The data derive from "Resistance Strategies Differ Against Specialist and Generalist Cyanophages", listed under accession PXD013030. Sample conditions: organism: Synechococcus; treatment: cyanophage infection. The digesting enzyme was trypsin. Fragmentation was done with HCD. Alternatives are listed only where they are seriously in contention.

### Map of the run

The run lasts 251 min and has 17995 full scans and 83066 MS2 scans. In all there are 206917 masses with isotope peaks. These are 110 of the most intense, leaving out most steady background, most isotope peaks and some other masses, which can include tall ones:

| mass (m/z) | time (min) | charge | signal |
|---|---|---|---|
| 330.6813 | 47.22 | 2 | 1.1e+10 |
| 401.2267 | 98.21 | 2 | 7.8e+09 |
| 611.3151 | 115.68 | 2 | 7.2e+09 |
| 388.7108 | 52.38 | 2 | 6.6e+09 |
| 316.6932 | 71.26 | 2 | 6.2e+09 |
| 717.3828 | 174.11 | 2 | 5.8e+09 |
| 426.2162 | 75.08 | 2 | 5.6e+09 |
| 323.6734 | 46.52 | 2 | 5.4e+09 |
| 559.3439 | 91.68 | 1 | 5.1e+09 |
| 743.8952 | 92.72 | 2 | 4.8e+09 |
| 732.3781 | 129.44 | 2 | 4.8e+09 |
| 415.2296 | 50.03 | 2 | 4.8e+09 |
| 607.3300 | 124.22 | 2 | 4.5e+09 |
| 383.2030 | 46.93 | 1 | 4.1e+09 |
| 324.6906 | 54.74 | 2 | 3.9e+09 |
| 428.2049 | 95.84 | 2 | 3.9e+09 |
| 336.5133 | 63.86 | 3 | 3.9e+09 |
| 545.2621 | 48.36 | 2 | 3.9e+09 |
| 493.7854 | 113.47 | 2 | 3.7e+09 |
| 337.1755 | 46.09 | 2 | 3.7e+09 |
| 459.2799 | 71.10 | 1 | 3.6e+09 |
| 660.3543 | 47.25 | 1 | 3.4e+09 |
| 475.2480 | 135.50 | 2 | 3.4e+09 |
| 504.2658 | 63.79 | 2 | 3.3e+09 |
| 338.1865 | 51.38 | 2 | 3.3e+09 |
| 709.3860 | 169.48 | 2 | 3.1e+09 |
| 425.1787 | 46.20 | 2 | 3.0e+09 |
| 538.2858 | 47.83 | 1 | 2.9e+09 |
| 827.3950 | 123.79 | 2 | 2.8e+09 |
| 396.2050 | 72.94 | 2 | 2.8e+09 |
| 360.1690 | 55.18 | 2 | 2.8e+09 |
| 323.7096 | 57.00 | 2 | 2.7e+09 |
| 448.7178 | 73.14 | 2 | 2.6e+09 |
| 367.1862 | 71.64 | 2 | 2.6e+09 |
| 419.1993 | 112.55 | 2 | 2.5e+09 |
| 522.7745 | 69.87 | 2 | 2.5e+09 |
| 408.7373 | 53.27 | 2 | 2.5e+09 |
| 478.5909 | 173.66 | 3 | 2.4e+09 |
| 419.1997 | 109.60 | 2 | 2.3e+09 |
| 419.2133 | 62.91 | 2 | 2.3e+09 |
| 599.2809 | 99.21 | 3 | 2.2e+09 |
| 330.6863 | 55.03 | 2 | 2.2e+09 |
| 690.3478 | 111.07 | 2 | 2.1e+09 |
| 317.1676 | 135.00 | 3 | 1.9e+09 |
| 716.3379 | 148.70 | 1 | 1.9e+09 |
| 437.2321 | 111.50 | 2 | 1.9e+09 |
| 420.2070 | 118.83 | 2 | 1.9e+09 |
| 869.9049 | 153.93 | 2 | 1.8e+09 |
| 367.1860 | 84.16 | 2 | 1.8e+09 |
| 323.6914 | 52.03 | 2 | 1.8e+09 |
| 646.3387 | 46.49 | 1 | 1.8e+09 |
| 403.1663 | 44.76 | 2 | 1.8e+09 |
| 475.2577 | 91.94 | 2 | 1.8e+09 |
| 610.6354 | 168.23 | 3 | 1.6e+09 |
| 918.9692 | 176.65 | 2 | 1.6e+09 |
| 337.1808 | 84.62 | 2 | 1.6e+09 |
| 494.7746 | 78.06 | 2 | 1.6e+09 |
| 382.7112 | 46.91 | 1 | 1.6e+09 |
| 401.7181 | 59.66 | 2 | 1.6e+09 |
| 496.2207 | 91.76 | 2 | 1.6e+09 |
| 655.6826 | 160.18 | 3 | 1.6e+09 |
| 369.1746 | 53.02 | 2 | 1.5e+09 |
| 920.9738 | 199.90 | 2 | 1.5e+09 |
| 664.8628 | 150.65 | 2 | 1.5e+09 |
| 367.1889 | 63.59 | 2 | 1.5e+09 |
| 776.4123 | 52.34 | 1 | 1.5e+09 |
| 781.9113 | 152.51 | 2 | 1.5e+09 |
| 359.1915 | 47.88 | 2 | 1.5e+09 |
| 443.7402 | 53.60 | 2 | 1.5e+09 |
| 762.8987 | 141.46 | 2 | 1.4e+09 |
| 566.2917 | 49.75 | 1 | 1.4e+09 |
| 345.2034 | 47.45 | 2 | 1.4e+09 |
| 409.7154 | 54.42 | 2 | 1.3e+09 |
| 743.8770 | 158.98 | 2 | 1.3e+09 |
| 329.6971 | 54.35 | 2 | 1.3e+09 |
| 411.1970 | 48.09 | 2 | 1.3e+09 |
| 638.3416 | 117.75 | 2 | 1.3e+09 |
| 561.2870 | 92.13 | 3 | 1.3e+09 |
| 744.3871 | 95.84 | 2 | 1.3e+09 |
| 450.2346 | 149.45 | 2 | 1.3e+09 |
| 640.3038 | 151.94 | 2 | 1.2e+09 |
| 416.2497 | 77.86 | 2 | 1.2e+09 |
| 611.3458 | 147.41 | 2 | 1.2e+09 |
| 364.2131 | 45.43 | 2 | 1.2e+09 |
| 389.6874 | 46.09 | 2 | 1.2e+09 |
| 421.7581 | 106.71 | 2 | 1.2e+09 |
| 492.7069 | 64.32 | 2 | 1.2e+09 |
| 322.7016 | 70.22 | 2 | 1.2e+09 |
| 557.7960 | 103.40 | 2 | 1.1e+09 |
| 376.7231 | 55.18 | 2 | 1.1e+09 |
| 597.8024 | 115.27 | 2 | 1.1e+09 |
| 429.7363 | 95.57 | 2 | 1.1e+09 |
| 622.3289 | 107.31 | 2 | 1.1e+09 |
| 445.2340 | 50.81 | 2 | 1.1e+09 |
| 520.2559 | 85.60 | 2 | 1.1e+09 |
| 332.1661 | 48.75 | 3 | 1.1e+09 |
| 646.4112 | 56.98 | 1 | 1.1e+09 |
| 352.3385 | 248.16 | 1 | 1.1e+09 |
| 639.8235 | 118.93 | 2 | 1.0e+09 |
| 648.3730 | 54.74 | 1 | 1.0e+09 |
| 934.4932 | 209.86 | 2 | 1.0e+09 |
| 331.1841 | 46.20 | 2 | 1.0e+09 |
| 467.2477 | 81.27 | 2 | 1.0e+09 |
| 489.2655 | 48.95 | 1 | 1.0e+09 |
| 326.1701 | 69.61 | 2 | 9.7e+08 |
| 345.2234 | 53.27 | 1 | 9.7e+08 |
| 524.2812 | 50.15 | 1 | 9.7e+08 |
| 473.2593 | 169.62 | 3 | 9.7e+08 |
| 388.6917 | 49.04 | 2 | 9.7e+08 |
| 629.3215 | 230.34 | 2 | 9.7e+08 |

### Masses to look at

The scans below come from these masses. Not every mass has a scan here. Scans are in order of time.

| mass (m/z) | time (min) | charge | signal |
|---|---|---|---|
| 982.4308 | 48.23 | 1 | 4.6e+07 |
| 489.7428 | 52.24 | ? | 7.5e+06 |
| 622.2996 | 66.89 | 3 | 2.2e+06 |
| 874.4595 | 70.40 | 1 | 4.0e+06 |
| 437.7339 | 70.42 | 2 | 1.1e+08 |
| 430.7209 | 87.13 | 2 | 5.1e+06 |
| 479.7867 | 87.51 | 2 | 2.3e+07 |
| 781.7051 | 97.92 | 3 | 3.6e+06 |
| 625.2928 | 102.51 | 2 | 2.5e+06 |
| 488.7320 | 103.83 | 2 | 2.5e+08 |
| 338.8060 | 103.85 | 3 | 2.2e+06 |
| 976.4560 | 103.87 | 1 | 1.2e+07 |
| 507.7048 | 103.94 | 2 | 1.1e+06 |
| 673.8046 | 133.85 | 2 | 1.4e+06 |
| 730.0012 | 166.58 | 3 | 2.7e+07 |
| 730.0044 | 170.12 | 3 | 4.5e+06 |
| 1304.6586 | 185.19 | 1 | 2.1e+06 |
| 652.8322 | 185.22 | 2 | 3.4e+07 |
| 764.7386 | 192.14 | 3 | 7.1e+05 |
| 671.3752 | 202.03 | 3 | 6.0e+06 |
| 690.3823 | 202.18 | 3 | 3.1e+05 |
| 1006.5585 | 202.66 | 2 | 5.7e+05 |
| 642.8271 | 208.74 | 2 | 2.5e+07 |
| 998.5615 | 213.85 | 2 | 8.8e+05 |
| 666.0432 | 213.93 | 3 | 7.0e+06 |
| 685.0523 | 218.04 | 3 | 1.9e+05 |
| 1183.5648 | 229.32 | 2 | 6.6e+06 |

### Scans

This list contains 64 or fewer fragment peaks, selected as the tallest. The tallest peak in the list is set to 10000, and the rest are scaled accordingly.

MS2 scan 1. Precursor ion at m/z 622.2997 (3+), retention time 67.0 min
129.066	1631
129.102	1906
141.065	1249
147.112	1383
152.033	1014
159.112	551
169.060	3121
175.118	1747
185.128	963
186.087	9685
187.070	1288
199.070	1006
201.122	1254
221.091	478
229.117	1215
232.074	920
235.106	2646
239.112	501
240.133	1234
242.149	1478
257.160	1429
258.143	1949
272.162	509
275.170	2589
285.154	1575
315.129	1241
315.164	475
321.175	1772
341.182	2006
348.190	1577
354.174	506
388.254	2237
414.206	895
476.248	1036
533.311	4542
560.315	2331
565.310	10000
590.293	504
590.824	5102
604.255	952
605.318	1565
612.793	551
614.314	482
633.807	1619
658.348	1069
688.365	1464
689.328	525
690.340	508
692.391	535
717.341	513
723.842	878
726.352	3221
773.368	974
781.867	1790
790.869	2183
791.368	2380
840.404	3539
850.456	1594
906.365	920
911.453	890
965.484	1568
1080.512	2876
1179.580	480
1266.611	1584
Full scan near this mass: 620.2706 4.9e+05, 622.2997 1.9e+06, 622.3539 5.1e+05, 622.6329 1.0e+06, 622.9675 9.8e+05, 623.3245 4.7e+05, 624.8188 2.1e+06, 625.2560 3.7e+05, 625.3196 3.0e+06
Rank 1: GQVEGQSVDDGTSK(+57.02)VSSK, moderate
Labelled peaks: 147.112: y1 +K, 321.175: y3 +SS, 692.391: y6 +SK(+57.02)V, 850.456: y8 +GT, 965.484: y9 +D, 1080.512: y10 +D, 1179.580: y11 +V, 590.293: y11++, 1266.611: y12 +S, 633.807: y12++, 726.352: y14++ +GQ, 790.869: y15++ +E, 840.404: y16++ +V, 186.087: b2 +GQ, 285.154: b3 +V, 129.102: y1-H2O, 689.328: y13-NH3++, 717.341: y14-H2O++, 781.867: y15-H2O++, 169.060: b2-NH3, 257.160: a3, 315.129: internal-EGQ, 315.164: internal-QSV, 791.368: y15++ iso1

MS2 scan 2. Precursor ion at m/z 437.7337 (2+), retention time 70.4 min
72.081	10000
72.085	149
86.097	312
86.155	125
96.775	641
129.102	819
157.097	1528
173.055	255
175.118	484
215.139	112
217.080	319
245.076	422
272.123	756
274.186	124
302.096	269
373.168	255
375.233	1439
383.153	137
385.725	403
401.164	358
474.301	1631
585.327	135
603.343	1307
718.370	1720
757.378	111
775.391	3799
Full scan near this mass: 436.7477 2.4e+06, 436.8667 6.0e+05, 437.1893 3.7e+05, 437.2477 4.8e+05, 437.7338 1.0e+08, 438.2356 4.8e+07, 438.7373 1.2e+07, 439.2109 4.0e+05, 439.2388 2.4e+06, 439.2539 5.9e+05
Rank 1: VGDEVTVR, very high
Labelled peaks: 175.118: y1 +R, 274.186: y2 +V, 375.233: y3 +T, 474.301: y4 +V, 603.343: y5 +E, 718.370: y6 +D, 775.391: y7 +G, 157.097: b2 +VG, 272.123: b3 +D, 401.164: b4 +E, 585.327: y5-H2O, 757.378: y7-H2O, 383.153: b4-H2O, 129.102: a2, 373.168: a4, 173.055: internal-GD, 217.080: internal-DE-CO, 245.076: internal-DE, 302.096: internal-GDE, 72.081: imm(V)

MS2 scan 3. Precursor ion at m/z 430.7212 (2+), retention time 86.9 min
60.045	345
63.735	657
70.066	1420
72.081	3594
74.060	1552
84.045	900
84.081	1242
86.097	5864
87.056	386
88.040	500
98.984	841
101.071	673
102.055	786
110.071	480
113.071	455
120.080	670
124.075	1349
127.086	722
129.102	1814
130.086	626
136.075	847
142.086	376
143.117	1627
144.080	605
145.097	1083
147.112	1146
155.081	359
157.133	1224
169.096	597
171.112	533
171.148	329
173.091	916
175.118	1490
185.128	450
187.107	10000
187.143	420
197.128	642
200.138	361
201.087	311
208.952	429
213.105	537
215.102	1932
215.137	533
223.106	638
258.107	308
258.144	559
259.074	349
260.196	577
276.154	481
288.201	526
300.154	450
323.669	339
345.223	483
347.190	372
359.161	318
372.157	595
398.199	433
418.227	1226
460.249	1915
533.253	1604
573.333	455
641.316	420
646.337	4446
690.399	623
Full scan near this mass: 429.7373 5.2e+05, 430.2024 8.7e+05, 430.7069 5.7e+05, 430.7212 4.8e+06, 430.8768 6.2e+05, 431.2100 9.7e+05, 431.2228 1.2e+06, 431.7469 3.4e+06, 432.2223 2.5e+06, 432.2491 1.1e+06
Rank 1: DVLDAAEK, very high
Labelled peaks: 147.112: y1 +K, 276.154: y2 +E, 347.190: y3 +A, 418.227: y4 +A, 533.253: y5 +D, 646.337: y6 +L, 323.669: y6++, 215.102: b2 +DV, 129.102: y1-H2O, 130.086: y1-NH3, 258.144: y2-H2O, 88.040: a1, 187.107: a2, 173.091: internal-AE-CO, 201.087: internal-AE, 258.107: internal-DAA, 300.154: internal-LDA, 72.081: imm(V), 84.045: imm(E-H2O), 84.081: imm(K-NH3), 86.097: imm(L/I), 102.055: imm(E)

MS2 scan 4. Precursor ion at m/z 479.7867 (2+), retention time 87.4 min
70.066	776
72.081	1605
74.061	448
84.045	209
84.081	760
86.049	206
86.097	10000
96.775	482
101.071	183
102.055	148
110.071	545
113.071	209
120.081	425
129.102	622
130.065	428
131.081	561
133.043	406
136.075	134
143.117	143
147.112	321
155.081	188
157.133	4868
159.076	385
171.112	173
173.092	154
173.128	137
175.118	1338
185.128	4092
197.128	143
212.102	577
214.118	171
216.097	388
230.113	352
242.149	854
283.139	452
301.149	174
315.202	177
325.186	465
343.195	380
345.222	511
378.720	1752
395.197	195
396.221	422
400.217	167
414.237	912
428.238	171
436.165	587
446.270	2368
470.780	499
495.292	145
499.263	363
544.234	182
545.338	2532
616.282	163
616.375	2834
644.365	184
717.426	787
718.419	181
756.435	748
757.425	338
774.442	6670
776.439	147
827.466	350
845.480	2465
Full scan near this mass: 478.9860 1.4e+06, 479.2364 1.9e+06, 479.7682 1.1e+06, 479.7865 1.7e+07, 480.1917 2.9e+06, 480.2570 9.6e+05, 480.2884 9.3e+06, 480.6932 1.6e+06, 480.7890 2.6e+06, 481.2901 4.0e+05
Rank 1: LAGTAVTAVR, very high
Labelled peaks: 175.118: y1 +R, 345.222: y3 +AV, 446.270: y4 +T, 545.338: y5 +V, 616.375: y6 +A, 717.426: y7 +T, 774.442: y8 +G, 845.480: y9 +A, 185.128: b2 +LA, 242.149: b3 +G, 343.195: b4 +T, 414.237: b5 +A, 756.435: y8-H2O, 378.720: y8-H2O++, 827.466: y9-H2O, 325.186: b4-H2O, 396.221: b5-H2O, 495.292: b6-H2O, 157.133: a2, 315.202: a4, 470.780: p-H2O++, 131.081: internal-GT-CO, 143.117: internal-AV-CO, 155.081: internal-TA-H2O, 159.076: internal-GT, 171.112: internal-AV, 173.092: internal-TA, 212.102: internal-AGT-H2O, 230.113: internal-AGT, 301.149: internal-AGTA, 72.081: imm(V), 74.061: imm(T), 86.097: imm(L/I)

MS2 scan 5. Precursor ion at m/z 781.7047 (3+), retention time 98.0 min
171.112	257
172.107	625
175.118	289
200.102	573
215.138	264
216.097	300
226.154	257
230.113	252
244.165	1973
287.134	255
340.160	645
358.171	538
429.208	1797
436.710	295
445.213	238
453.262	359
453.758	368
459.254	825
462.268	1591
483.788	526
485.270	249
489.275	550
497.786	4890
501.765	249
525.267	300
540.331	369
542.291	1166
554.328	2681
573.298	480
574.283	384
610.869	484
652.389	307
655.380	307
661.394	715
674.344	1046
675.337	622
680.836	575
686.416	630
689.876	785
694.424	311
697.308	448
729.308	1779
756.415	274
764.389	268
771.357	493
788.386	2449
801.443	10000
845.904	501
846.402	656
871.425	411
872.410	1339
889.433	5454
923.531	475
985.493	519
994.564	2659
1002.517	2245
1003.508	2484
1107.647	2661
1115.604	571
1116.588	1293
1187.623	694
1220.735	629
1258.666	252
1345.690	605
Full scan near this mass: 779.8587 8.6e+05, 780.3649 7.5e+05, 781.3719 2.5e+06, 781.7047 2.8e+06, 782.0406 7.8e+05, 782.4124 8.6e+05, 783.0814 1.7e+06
Rank 1: none found

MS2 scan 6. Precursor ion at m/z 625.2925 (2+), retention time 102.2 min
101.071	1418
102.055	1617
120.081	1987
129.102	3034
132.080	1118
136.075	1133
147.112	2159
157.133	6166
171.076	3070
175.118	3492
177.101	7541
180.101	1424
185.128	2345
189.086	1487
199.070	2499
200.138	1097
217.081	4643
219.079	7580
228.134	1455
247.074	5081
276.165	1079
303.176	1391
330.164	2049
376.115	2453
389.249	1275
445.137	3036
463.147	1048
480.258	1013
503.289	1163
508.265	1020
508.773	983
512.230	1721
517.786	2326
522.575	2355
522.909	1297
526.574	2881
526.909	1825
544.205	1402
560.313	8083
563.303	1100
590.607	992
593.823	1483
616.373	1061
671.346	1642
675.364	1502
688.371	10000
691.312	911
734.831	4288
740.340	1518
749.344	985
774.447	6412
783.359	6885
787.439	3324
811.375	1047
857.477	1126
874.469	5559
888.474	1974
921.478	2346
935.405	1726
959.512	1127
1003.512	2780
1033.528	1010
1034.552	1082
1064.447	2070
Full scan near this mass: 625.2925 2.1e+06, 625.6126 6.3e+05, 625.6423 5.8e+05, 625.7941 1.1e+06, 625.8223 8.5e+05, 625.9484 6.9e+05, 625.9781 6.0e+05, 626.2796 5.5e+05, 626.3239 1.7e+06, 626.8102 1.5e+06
Rank 1: DMESVQGSIQR, very high
Labelled peaks: 175.118: y1 +R, 303.176: y2 +Q, 503.289: y4 +SI, 560.313: y5 +G, 688.371: y6 +Q, 787.439: y7 +V, 874.469: y8 +S, 1003.512: y9 +E, 247.074: b2 +DM, 376.115: b3 +E, 463.147: b4 +S, 671.346: y6-NH3, 445.137: b4-H2O, 544.205: b5-H2O, 219.079: a2, 101.071: imm(Q), 102.055: imm(E)

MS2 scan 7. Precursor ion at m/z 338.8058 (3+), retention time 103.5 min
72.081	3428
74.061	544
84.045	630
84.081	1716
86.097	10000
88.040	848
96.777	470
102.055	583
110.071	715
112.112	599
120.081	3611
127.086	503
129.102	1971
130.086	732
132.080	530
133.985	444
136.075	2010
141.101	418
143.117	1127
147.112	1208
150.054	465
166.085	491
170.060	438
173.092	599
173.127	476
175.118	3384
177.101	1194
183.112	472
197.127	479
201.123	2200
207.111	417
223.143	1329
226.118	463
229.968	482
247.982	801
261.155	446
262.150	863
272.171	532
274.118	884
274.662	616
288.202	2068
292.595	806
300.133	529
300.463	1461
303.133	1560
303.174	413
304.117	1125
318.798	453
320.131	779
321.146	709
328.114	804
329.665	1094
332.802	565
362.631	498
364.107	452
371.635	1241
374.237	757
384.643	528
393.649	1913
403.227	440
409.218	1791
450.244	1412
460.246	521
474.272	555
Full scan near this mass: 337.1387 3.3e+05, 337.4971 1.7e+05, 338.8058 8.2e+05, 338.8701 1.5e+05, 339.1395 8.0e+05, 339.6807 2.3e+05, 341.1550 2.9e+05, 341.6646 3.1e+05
Rank 1: DLTDEDLR with a calcium ion in place of two protons (+37.947 Da); the site is not settled, low
Labelled peaks: 175.118: y1 +R, 288.202: y2 +L, 403.227: y3 +D, 393.649: y6++ +TD(+37.95)E, 300.463: y7+++ +L, 384.643: y6-H2O++, 88.040: a1, 201.123: a2, 332.802: p-H2O+++, 74.061: imm(T), 84.045: imm(E-H2O), 86.097: imm(L/I), 102.055: imm(E)

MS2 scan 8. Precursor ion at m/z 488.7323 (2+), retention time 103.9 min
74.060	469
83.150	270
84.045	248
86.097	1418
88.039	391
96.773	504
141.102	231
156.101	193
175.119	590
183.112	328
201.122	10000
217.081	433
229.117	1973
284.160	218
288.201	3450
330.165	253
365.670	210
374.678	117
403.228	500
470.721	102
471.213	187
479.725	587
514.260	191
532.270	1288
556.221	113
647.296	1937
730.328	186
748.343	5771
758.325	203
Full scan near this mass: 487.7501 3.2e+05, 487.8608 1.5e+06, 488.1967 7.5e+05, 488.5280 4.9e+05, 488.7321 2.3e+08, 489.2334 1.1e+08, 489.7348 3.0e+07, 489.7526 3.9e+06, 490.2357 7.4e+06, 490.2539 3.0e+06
Rank 1: DLTDEDLR, very high
Labelled peaks: 175.119: y1 +R, 288.201: y2 +L, 403.228: y3 +D, 532.270: y4 +E, 647.296: y5 +D, 748.343: y6 +T, 374.678: y6++, 229.117: b2 +DL, 330.165: b3 +T, 514.260: y4-H2O, 730.328: y6-H2O, 365.670: y6-H2O++, 556.221: b5-H2O, 88.039: a1, 201.122: a2, 479.725: p-H2O++, 217.081: internal-TD, 74.060: imm(T), 84.045: imm(E-H2O), 86.097: imm(L/I)

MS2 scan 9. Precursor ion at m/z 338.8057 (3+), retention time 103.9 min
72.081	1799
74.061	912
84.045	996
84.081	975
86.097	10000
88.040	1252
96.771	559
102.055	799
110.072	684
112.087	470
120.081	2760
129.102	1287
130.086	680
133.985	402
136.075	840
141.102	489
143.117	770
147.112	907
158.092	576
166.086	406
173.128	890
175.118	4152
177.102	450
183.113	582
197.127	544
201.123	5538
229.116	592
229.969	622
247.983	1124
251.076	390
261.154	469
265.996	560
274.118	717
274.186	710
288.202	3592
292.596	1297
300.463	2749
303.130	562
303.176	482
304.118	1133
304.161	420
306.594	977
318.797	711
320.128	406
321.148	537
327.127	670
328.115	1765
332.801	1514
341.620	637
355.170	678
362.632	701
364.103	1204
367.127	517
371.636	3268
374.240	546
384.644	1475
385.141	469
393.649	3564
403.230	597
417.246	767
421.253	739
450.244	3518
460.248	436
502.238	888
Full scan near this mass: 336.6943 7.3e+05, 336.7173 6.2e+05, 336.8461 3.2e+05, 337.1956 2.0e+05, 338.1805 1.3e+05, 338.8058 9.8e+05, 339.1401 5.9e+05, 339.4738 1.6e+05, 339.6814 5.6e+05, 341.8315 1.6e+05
Relative to scan 8, the neutral mass is about 37.95 Da heavier. Shared peaks include that scan's b2, y1, y2 and y3. Moved by the same mass, divided by the ion's charge: scan 8's y6++ to 393.649.
Rank 1: DLTDEDLR plus a calcium ion in place of two protons (+37.947 Da), site not determined, high
Labelled peaks: 175.118: y1 +R, 288.202: y2 +L, 403.230: y3 +D, 393.649: y6++ +TDE(+37.95), 300.463: y7+++ +L, 229.116: b2 +DL, 158.092: y1-NH3, 384.644: y6-H2O++, 88.040: a1, 201.123: a2, 332.801: p-H2O+++, 74.061: imm(T), 86.097: imm(L/I), 112.087: imm(R-NH3)

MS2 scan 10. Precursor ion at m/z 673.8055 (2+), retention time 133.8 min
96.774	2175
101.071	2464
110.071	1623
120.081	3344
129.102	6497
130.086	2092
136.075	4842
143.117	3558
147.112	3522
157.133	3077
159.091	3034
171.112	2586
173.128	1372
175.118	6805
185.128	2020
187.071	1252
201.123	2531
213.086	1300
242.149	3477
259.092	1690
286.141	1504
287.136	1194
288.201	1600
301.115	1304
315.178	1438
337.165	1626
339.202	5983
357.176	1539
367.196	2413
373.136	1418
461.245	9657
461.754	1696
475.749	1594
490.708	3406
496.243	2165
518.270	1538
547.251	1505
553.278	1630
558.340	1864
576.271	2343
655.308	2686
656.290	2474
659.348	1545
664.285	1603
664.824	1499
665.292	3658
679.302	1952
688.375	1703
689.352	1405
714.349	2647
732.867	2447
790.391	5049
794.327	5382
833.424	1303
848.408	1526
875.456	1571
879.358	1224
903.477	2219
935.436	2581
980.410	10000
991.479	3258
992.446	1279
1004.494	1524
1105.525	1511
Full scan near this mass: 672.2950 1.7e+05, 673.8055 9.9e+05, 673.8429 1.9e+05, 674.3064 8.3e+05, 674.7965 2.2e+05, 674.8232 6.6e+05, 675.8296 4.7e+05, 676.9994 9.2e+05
Rank 1: (-17.03)-QAAIWDEC(+57.02)KDK, moderate
Labelled peaks: 147.112: y1 +K, 679.302: y5, 794.327: y6 +D, 980.410: y7 +W, 490.708: y7++, 547.251: y8++ +I, 367.196: b4, 553.278: b5 +W, 129.102: y1-H2O, 130.086: y1-NH3, 339.202: a4, 665.292: p-NH3++, 101.071: imm(Q), 159.091: imm(W)

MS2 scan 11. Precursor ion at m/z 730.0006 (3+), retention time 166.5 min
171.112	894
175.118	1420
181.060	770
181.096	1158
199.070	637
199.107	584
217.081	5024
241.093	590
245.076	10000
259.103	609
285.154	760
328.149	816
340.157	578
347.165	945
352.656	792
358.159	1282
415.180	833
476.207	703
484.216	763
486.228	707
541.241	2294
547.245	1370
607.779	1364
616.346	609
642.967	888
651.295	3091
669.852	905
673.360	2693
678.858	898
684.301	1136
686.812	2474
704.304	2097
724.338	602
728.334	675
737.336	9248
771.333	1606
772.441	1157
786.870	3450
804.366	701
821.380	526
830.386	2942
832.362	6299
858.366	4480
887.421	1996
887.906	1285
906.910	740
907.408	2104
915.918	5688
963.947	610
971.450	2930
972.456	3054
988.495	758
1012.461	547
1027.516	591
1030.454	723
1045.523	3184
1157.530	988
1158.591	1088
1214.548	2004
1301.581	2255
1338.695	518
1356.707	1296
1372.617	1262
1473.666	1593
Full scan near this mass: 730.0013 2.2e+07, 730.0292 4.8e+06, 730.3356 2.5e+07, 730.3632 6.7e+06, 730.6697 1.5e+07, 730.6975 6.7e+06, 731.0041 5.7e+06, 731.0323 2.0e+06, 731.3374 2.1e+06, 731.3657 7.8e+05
Rank 1: DELGNSVTASGWLSSHAEGDR, very high
Labelled peaks: 175.118: y1 +R, 347.165: y3 +GD, 476.207: y4 +E, 547.245: y5 +A, 684.301: y6 +H, 771.333: y7 +S, 858.366: y8 +S, 971.450: y9 +L, 486.228: y9++, 1157.530: y10 +W, 1214.548: y11 +G, 607.779: y11++, 1301.581: y12 +S, 651.295: y12++, 1372.617: y13 +A, 686.812: y13++, 1473.666: y14 +T, 737.336: y14++, 786.870: y15++ +V, 830.386: y16++ +S, 915.918: y18++ +GN, 972.456: y19++ +L, 245.076: b2 +DE, 358.159: b3 +L, 415.180: b4 +G, 821.380: b16++, 728.334: y14-H2O++, 906.910: y18-H2O++, 907.408: y18-NH3++, 963.947: y19-NH3++, 217.081: a2, 171.112: internal-LG, 241.093: internal-GNS-H2O, 259.103: internal-GNS, 285.154: internal-LGN

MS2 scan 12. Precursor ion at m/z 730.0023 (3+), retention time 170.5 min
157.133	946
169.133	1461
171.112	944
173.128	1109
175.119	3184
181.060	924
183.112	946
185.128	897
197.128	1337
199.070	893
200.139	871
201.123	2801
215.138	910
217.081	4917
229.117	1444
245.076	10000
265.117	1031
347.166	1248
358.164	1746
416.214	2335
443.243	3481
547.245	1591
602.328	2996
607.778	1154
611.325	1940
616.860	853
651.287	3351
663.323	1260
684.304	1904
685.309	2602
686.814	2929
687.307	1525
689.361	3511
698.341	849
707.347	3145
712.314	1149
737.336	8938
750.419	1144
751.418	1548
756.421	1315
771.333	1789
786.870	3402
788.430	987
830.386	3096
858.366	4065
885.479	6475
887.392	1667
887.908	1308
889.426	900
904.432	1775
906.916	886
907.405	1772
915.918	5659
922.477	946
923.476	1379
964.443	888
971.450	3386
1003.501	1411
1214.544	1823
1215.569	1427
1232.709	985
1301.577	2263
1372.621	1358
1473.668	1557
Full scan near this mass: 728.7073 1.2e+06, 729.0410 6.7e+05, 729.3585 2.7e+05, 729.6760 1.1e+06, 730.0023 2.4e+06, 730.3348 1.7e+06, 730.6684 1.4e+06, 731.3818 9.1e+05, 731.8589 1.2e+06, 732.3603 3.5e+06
The same precursor as scan 11, but 4 min later. Shared peaks include scan 11's y12, y13, y13++, y14, y14++, y15++, y16++ and y18++.
Rank 1: DELGNSVTASGWLSSHAEGDR, very high
Labelled peaks: 175.119: y1 +R, 347.166: y3 +GD, 547.245: y5 +AE, 684.304: y6 +H, 771.333: y7 +S, 858.366: y8 +S, 971.450: y9 +L, 1214.544: y11 +GW, 607.778: y11++, 1301.577: y12 +S, 1372.621: y13 +A, 686.814: y13++, 1473.668: y14 +T, 737.336: y14++, 786.870: y15++ +V, 830.386: y16++ +S, 915.918: y18++ +GN, 245.076: b2 +DE, 906.916: y18-H2O++, 907.405: y18-NH3++, 217.081: a2, 171.112: internal-LG, 173.128: internal-VT-CO, 183.112: internal-VT-H2O, 201.123: internal-VT

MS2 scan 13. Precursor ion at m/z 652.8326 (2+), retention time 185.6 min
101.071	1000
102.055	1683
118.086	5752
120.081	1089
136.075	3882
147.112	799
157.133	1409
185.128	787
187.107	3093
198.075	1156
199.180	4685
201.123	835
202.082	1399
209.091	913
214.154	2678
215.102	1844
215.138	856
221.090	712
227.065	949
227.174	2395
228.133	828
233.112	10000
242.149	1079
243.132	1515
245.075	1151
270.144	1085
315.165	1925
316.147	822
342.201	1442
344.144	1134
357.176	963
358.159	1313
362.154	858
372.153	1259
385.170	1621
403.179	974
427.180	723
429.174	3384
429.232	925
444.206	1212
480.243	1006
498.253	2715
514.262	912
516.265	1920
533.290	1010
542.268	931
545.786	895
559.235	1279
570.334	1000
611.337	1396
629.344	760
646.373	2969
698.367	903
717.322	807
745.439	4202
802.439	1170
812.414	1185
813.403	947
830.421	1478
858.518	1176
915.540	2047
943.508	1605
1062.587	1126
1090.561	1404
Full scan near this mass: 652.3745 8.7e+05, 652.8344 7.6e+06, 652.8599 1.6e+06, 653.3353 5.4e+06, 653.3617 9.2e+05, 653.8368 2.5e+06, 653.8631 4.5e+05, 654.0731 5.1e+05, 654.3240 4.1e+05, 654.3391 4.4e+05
Rank 1: LIDSSISNLEDV, very high
Labelled peaks: 118.086: y1 +V, 233.112: y2 +D, 362.154: y3 +E, 227.174: b2 +LI, 342.201: b3 +D, 429.232: b4 +S, 516.265: b5 +S, 629.344: b6 +I, 830.421: b8 +SN, 943.508: b9 +L, 215.102: y2-H2O, 344.144: y3-H2O, 498.253: b5-H2O, 611.337: b6-H2O, 698.367: b7-H2O, 812.414: b8-H2O, 813.403: b8-NH3, 199.180: a2, 315.165: internal-ISN, 316.147: internal-IDS, 357.176: internal-NLE, 358.159: internal-LED, 403.179: internal-IDSS, 444.206: internal-SNLE, 102.055: imm(E)

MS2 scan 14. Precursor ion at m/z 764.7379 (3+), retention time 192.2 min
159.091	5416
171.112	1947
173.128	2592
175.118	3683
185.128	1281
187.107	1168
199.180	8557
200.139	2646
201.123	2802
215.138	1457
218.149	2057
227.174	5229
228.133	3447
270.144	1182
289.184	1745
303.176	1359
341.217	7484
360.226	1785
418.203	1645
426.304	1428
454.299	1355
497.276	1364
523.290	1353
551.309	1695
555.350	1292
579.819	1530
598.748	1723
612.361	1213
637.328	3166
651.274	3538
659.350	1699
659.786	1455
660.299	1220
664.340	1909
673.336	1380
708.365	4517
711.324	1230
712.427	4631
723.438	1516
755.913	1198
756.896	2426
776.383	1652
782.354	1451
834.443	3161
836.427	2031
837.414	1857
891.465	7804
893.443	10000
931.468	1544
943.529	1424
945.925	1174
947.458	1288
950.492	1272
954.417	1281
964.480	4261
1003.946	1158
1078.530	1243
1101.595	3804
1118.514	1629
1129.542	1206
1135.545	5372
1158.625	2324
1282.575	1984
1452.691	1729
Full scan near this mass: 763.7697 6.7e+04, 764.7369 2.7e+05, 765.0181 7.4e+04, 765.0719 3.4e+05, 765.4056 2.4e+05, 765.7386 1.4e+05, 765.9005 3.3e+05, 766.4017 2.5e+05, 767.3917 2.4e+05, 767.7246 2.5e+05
Rank 1: IINITSVVGLM(+15.99)GNAGQANYAAAK, very high
Labelled peaks: 218.149: y2 +AK, 289.184: y3 +A, 360.226: y4 +A, 523.290: y5 +Y, 637.328: y6 +N, 708.365: y7 +A, 836.427: y8 +Q, 893.443: y9 +G, 964.480: y10 +A, 1078.530: y11 +N, 1135.545: y12 +G, 1282.575: y13 +M(+15.99), 1452.691: y15 +GL, 776.383: y16++ +V, 227.174: b2 +II, 341.217: b3 +N, 454.299: b4 +I, 555.350: b5 +T, 200.139: y2-H2O, 201.123: y2-NH3, 947.458: y10-NH3, 1118.514: y12-NH3, 723.438: b7-H2O, 199.180: a2, 426.304: a4, 171.112: internal-GL, 187.107: internal-SV, 215.138: internal-IT, 228.133: internal-IN

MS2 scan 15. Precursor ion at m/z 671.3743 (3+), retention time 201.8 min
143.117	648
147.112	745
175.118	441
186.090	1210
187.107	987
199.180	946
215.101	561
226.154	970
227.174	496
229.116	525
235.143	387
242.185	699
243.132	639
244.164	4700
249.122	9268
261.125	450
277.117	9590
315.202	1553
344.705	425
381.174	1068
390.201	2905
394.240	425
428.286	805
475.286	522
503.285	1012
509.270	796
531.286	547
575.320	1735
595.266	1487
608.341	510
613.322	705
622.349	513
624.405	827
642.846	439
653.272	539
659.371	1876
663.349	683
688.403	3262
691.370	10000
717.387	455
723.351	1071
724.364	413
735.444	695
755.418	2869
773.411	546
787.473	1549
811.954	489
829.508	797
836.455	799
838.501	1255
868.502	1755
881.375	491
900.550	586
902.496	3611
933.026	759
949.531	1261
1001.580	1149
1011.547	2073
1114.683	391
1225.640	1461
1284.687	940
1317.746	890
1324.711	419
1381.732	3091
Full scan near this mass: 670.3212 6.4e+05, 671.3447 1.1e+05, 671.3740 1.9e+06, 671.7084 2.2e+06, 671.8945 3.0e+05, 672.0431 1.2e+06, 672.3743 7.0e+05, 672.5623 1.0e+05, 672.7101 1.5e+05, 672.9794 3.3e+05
Rank 1: FELIKPPADVDVLM(+15.99)IAPK, very high
Labelled peaks: 147.112: y1 +K, 244.164: y2 +P, 315.202: y3 +A, 428.286: y4 +I, 575.320: y5 +M(+15.99), 688.403: y6 +L, 344.705: y6++, 787.473: y7 +V, 394.240: y7++, 902.496: y8 +D, 1284.687: y12, 642.846: y12++, 1381.732: y13 +P, 691.370: y13++, 755.418: y14++ +K, 811.954: y15++ +I, 868.502: y16++ +L, 933.026: y17++ +E, 622.349: y17+++, 277.117: b2 +FE, 390.201: b3 +L, 503.285: b4 +I, 1011.547: b9, 1225.640: b11 +VD, 613.322: b11++, 1324.711: b12 +V, 226.154: y2-H2O, 624.405: y6-CH4SO, 838.501: y8-CH4SO, 659.371: y13-CH4SO++, 249.122: a2, 475.286: a4, 187.107: internal-DV-CO, 199.180: internal-LI-CO, 215.101: internal-DV, 227.174: internal-LI, 242.185: internal-IK, 243.132: internal-EL, 261.125: internal-LM(+15.99), 381.174: internal-PPAD, 595.266: internal-PPADVD

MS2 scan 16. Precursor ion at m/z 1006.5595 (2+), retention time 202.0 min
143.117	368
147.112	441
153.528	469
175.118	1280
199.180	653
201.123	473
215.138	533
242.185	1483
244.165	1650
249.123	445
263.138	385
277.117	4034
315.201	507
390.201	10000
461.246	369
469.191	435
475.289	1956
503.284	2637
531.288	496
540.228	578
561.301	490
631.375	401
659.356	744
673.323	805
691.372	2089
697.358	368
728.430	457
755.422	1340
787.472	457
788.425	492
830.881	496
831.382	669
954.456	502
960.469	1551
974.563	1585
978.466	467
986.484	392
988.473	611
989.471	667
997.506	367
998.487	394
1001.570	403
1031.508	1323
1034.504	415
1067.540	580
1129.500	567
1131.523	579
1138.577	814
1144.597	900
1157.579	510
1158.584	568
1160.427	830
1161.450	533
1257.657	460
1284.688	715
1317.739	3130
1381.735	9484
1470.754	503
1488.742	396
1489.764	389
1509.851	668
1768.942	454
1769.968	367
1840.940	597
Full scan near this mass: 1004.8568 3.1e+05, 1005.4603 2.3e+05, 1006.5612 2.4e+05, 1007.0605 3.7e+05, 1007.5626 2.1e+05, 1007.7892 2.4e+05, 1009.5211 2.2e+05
Same neutral mass as scan 15, in a different charge state and at about the same time. The peaks in common include that scan's y1, y2, y3, y7, y12, y13, y13++ and y14++.
Rank 1: FELIKPPADVDVLM(+15.99)IAPK, very high
Labelled peaks: 147.112: y1 +K, 244.165: y2 +P, 315.201: y3 +A, 787.472: y7, 1001.570: y9 +VD, 1284.688: y12 +PAD, 1381.735: y13 +P, 691.372: y13++, 755.422: y14++ +K, 277.117: b2 +FE, 390.201: b3 +L, 503.284: b4 +I, 631.375: b5 +K, 728.430: b6 +P, 1768.942: b16, 1317.739: y13-CH4SO, 249.123: a2, 475.289: a4, 974.563: p-CH4SO++, 242.185: internal-IK

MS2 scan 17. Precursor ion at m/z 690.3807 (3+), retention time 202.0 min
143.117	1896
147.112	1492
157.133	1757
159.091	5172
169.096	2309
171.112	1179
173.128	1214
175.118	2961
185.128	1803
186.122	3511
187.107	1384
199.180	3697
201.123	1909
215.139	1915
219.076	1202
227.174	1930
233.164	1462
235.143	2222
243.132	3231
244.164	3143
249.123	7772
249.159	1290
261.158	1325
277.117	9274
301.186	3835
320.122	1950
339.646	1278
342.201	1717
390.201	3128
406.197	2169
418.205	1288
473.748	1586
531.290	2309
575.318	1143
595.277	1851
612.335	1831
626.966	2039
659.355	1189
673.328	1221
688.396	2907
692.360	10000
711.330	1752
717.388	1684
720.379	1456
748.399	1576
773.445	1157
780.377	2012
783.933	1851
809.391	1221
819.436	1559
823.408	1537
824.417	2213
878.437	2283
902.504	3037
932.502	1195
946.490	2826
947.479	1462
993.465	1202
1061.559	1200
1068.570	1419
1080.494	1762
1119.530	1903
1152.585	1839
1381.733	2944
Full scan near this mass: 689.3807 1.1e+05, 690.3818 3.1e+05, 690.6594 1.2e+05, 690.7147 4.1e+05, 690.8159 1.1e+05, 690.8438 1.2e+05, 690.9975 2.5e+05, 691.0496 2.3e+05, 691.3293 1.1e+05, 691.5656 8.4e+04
Relative to scan 16, this peptide measures about 57.02 Da heavier. The peaks in common include scan 16's b2, b3, y1 and y2. Shifted by that mass, divided by the ion's charge: that scan's b5 to 688.396, y14++ to 783.933.
Rank 1: FELIK(+57.02)PPADVDVLM(+15.99)IAPK, low or FELIKPPAD(+57.02)VDVLM(+15.99)IAPK, very low
Labelled peaks under the best match: 147.112: y1 +K, 244.164: y2 +P, 575.318: y5 +M(+15.99)IA, 902.504: y8 +DVL, 783.933: y14++, 277.117: b2 +FE, 390.201: b3 +L, 688.396: b5 +IK(+57.02), 1068.570: b9, 1381.733: b12 +VDV, 249.123: a2

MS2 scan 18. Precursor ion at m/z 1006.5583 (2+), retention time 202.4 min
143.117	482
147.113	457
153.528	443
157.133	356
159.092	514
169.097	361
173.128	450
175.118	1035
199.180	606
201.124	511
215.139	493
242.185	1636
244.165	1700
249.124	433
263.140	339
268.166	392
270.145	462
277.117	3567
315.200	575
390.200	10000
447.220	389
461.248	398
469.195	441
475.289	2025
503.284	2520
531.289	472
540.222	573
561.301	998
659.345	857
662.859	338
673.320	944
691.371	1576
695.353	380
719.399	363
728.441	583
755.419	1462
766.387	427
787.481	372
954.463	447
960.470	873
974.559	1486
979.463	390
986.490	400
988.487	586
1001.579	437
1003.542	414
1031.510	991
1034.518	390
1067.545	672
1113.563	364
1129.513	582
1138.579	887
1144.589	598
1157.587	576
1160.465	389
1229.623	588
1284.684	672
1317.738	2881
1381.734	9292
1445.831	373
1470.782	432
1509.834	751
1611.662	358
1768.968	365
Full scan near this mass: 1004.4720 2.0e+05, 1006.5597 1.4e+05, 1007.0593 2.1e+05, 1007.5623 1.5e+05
Same neutral mass as scan 15, at another charge. Shared peaks include scan 15's y1, y2, y3, y7, y12, y13, y13++ and y14++.
Rank 1: FELIKPPADVDVLM(+15.99)IAPK, very high
Labelled peaks: 147.113: y1 +K, 244.165: y2 +P, 315.200: y3 +A, 787.481: y7, 1284.684: y12, 1381.734: y13 +P, 691.371: y13++, 1509.834: y14 +K, 755.419: y14++, 277.117: b2 +FE, 390.200: b3 +L, 503.284: b4 +I, 728.441: b6 +KP, 662.859: b12++, 719.399: b13++ +L, 1768.968: b16 +M(+15.99)IA, 1317.738: y13-CH4SO, 1445.831: y14-CH4SO, 249.124: a2, 475.289: a4, 974.559: p-CH4SO++, 169.097: internal-PA, 242.185: internal-IK

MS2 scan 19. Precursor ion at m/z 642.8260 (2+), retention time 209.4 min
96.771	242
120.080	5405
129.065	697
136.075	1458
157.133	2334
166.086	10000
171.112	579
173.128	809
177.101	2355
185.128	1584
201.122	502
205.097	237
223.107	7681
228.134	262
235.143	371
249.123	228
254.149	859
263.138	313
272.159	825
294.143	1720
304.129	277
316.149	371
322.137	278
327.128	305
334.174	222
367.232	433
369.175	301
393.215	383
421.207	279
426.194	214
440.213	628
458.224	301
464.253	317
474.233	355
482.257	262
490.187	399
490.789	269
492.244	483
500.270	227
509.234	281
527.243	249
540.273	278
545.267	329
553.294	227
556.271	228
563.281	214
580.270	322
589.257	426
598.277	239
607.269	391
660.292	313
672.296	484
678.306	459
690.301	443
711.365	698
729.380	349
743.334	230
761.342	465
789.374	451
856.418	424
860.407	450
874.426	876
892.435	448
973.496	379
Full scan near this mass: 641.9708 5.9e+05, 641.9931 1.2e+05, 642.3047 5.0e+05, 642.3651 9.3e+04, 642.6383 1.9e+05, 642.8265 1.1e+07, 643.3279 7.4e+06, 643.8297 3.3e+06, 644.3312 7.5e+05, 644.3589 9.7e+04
Rank 1: ALSIDAGTYVAGF, very high
Labelled peaks: 166.086: y1 +F, 223.107: y2 +G, 294.143: y3 +A, 393.215: y4 +V, 556.271: y5 +Y, 185.128: b2 +AL, 272.159: b3 +S, 500.270: b5 +ID, 729.380: b8 +AGT, 892.435: b9 +Y, 205.097: y2-H2O, 254.149: b3-H2O, 367.232: b4-H2O, 482.257: b5-H2O, 553.294: b6-H2O, 711.365: b8-H2O, 874.426: b9-H2O, 973.496: b10-H2O, 157.133: a2, 129.065: internal-AG, 171.112: internal-VA, 173.128: internal-LS-CO, 201.122: internal-LS, 228.134: internal-VAG, 235.143: internal-YV-CO, 263.138: internal-YV, 304.129: internal-GTY-H2O, 316.149: internal-SID, 322.137: internal-GTY, 334.174: internal-YVA, 421.207: internal-GTYV, 120.080: imm(F), 136.075: imm(Y)

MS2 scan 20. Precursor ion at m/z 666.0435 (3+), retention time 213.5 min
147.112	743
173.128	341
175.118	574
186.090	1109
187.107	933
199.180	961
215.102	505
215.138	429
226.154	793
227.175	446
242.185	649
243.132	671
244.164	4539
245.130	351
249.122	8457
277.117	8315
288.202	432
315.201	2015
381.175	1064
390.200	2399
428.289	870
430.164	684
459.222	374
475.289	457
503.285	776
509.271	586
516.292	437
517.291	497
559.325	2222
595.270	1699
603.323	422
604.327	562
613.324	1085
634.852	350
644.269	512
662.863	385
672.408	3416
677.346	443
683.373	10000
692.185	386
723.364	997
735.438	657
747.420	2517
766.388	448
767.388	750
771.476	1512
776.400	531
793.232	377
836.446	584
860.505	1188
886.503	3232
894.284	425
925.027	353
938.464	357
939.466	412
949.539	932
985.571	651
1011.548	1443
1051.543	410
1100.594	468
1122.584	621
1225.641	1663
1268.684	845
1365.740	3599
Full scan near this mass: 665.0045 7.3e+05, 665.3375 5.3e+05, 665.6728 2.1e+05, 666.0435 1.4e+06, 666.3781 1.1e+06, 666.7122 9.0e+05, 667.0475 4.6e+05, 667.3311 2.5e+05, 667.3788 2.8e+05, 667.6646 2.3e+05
Compared with scan 15, this peptide measures about 15.99 Da lighter. Recurring here: that scan's b4, b9, b11, b11++, y1, y2, y3 and y4. Moved by the same mass: scan 15's y5 to 559.325, y6 to 672.408, y7 to 771.476, y8 to 886.503, y12 to 1268.684.
Rank 1: FELIKPPADVDVLMIAPK, very high
Labelled peaks: 147.112: y1 +K, 244.164: y2 +P, 315.201: y3 +A, 428.289: y4 +I, 559.325: y5 +M, 672.408: y6 +L, 771.476: y7 +V, 886.503: y8 +D, 985.571: y9 +V, 1100.594: y10 +D, 1268.684: y12 +PA, 634.852: y12++, 1365.740: y13 +P, 683.373: y13++, 747.420: y14++ +K, 860.505: y16++ +LI, 925.027: y17++ +E, 277.117: b2 +FE, 390.200: b3 +L, 503.285: b4 +I, 1011.548: b9, 1225.641: b11 +VD, 613.324: b11++, 662.863: b12++ +V, 226.154: y2-H2O, 776.400: b14-NH3++, 249.122: a2, 475.289: a4, 187.107: internal-DV-CO, 199.180: internal-LI-CO, 215.102: internal-DV, 215.138: internal-EL-CO, 227.175: internal-LI, 242.185: internal-IK, 243.132: internal-EL, 245.130: internal-LM, 381.175: internal-PPAD, 459.222: internal-DVLM, 595.270: internal-PPADVD

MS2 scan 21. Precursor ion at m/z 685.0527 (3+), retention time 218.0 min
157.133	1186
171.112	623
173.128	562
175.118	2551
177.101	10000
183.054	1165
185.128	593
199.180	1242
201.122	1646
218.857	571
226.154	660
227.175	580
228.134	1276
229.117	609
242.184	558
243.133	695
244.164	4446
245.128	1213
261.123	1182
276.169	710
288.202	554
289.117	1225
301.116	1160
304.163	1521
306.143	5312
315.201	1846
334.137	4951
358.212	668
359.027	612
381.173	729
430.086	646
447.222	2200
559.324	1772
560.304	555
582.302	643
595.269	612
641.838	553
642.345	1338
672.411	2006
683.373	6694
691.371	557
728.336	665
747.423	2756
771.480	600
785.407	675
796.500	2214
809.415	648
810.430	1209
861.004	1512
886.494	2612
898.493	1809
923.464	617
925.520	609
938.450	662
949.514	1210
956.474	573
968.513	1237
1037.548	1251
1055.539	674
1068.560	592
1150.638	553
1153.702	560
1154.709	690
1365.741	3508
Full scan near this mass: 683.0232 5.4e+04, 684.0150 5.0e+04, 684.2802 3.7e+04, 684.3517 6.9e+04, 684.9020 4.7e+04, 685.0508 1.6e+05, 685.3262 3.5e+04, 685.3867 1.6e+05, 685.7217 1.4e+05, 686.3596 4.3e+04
Relative to scan 20, the neutral mass is about 57.03 Da heavier. Shared peaks include scan 20's y3, y5, y6, y7, y8, y13, y13++ and y14++. Moved by the same mass, divided by the ion's charge: scan 20's b2 to 334.137, b3 to 447.222, b4 to 560.304, b9 to 1068.560, b11++ to 641.838.
Rank 1: (+57.02)-FELIKPPADVDVLMIAPK, low or FE(+57.02)LIKPPADVDVLMIAPK, very low
Labelled peaks under the best match: 244.164: y2 +PK, 315.201: y3 +A, 559.324: y5 +MI, 672.411: y6 +L, 771.480: y7 +V, 886.494: y8 +D, 1365.741: y13, 683.373: y13++, 747.423: y14++ +K, 334.137: b2 +(+57.02)-FE, 447.222: b3 +L, 560.304: b4 +I, 1068.560: b9, 641.838: b11++ +VD, 691.371: b12++ +V, 226.154: y2-H2O, 177.101: a1, 306.143: a2, 157.133: internal-IA-CO, 185.128: internal-IA, 199.180: internal-LI-CO, 227.175: internal-LI, 242.184: internal-IK, 243.133: internal-EL, 358.212: internal-LMI, 381.173: internal-PPAD, 595.269: internal-PPADVD

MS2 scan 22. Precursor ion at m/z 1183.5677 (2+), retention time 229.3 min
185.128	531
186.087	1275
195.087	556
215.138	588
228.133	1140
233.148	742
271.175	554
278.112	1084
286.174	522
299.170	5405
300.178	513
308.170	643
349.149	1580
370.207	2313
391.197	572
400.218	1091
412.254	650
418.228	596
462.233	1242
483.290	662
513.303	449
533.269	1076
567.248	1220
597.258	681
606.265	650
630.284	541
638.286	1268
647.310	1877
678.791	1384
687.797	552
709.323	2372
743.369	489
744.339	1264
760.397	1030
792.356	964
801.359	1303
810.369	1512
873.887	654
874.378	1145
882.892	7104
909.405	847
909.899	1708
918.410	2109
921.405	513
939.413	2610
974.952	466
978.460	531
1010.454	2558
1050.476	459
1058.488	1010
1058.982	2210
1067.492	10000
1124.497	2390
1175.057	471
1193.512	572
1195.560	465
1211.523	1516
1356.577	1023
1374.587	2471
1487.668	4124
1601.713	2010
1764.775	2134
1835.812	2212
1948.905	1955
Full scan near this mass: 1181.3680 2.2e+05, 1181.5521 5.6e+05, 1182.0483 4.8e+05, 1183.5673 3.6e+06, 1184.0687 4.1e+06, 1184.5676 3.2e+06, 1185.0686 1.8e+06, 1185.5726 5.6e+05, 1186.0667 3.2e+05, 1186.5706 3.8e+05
Rank 1: HGLSGDAATEANSYINYAINALT, very high
Labelled peaks: 233.148: y2 +LT, 418.228: y4 +NA, 195.087: b2 +HG, 308.170: b3 +L, 567.248: b6 +SGD, 638.286: b7 +A, 709.323: b8 +A, 810.369: b9 +T, 939.413: b10 +E, 1010.454: b11 +A, 1124.497: b12 +N, 1211.523: b13 +S, 606.265: b13++, 1374.587: b14 +Y, 687.797: b14++, 1487.668: b15 +I, 744.339: b15++, 1601.713: b16 +N, 801.359: b16++, 1764.775: b17 +Y, 882.892: b17++, 1835.812: b18 +A, 918.410: b18++, 1948.905: b19 +I, 974.952: b19++, 1067.492: b21++ +NA, 215.138: y2-H2O, 286.174: y3-H2O, 400.218: y4-H2O, 513.303: y5-H2O, 792.356: b9-H2O, 921.405: b10-H2O, 1193.512: b13-H2O, 597.258: b13-H2O++, 1356.577: b14-H2O, 678.791: b14-H2O++, 873.887: b17-H2O++, 874.378: b17-NH3++, 909.405: b18-H2O++, 909.899: b18-NH3++, 1058.488: b21-H2O++, 1058.982: b21-NH3++, 1175.057: p-NH3++, 185.128: internal-AI, 186.087: internal-AN, 228.133: internal-IN, 278.112: internal-NY, 299.170: internal-AIN, 349.149: internal-NYA, 370.207: internal-AINA, 391.197: internal-YIN, 412.254: internal-INAL, 462.233: internal-INYA

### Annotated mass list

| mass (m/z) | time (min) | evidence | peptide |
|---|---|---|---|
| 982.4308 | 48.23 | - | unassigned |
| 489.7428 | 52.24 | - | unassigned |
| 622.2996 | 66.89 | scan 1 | GQVEGQSVDDGTSK(+57.02)VSSK (uncertain) |
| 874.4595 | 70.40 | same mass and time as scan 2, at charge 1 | VGDEVTVR |
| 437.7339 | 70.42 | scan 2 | VGDEVTVR |
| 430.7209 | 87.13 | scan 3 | DVLDAAEK |
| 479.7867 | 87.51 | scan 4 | LAGTAVTAVR |
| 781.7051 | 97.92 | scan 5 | unassigned |
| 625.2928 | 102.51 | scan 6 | DMESVQGSIQR |
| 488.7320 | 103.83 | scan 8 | DLTDEDLR |
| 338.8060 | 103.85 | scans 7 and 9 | DLTDEDLR and a calcium ion in place of two protons (+37.947 Da), position not fixed by the fragments |
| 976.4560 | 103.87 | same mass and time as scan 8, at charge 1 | DLTDEDLR |
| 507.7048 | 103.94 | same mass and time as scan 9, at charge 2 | DLTDEDLR with a calcium ion in place of two protons (+37.947 Da) (unlocalised) |
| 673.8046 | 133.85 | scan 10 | (-17.03)-QAAIWDEC(+57.02)KDK (uncertain) |
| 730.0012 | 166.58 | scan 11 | DELGNSVTASGWLSSHAEGDR |
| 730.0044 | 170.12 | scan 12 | DELGNSVTASGWLSSHAEGDR |
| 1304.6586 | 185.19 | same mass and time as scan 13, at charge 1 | LIDSSISNLEDV |
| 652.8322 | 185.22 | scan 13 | LIDSSISNLEDV |
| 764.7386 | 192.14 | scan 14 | IINITSVVGLM(+15.99)GNAGQANYAAAK |
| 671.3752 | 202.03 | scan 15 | FELIKPPADVDVLM(+15.99)IAPK |
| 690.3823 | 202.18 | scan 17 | FELIK(+57.02)PPADVDVLM(+15.99)IAPK (uncertain) |
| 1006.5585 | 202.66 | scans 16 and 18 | FELIKPPADVDVLM(+15.99)IAPK |
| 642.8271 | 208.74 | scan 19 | ALSIDAGTYVAGF |
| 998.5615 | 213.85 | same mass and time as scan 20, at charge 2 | FELIKPPADVDVLMIAPK |
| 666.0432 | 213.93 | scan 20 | FELIKPPADVDVLMIAPK |
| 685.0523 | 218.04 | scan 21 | (+57.02)-FELIKPPADVDVLMIAPK (uncertain) |
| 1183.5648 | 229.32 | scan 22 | HGLSGDAATEANSYINYAINALT |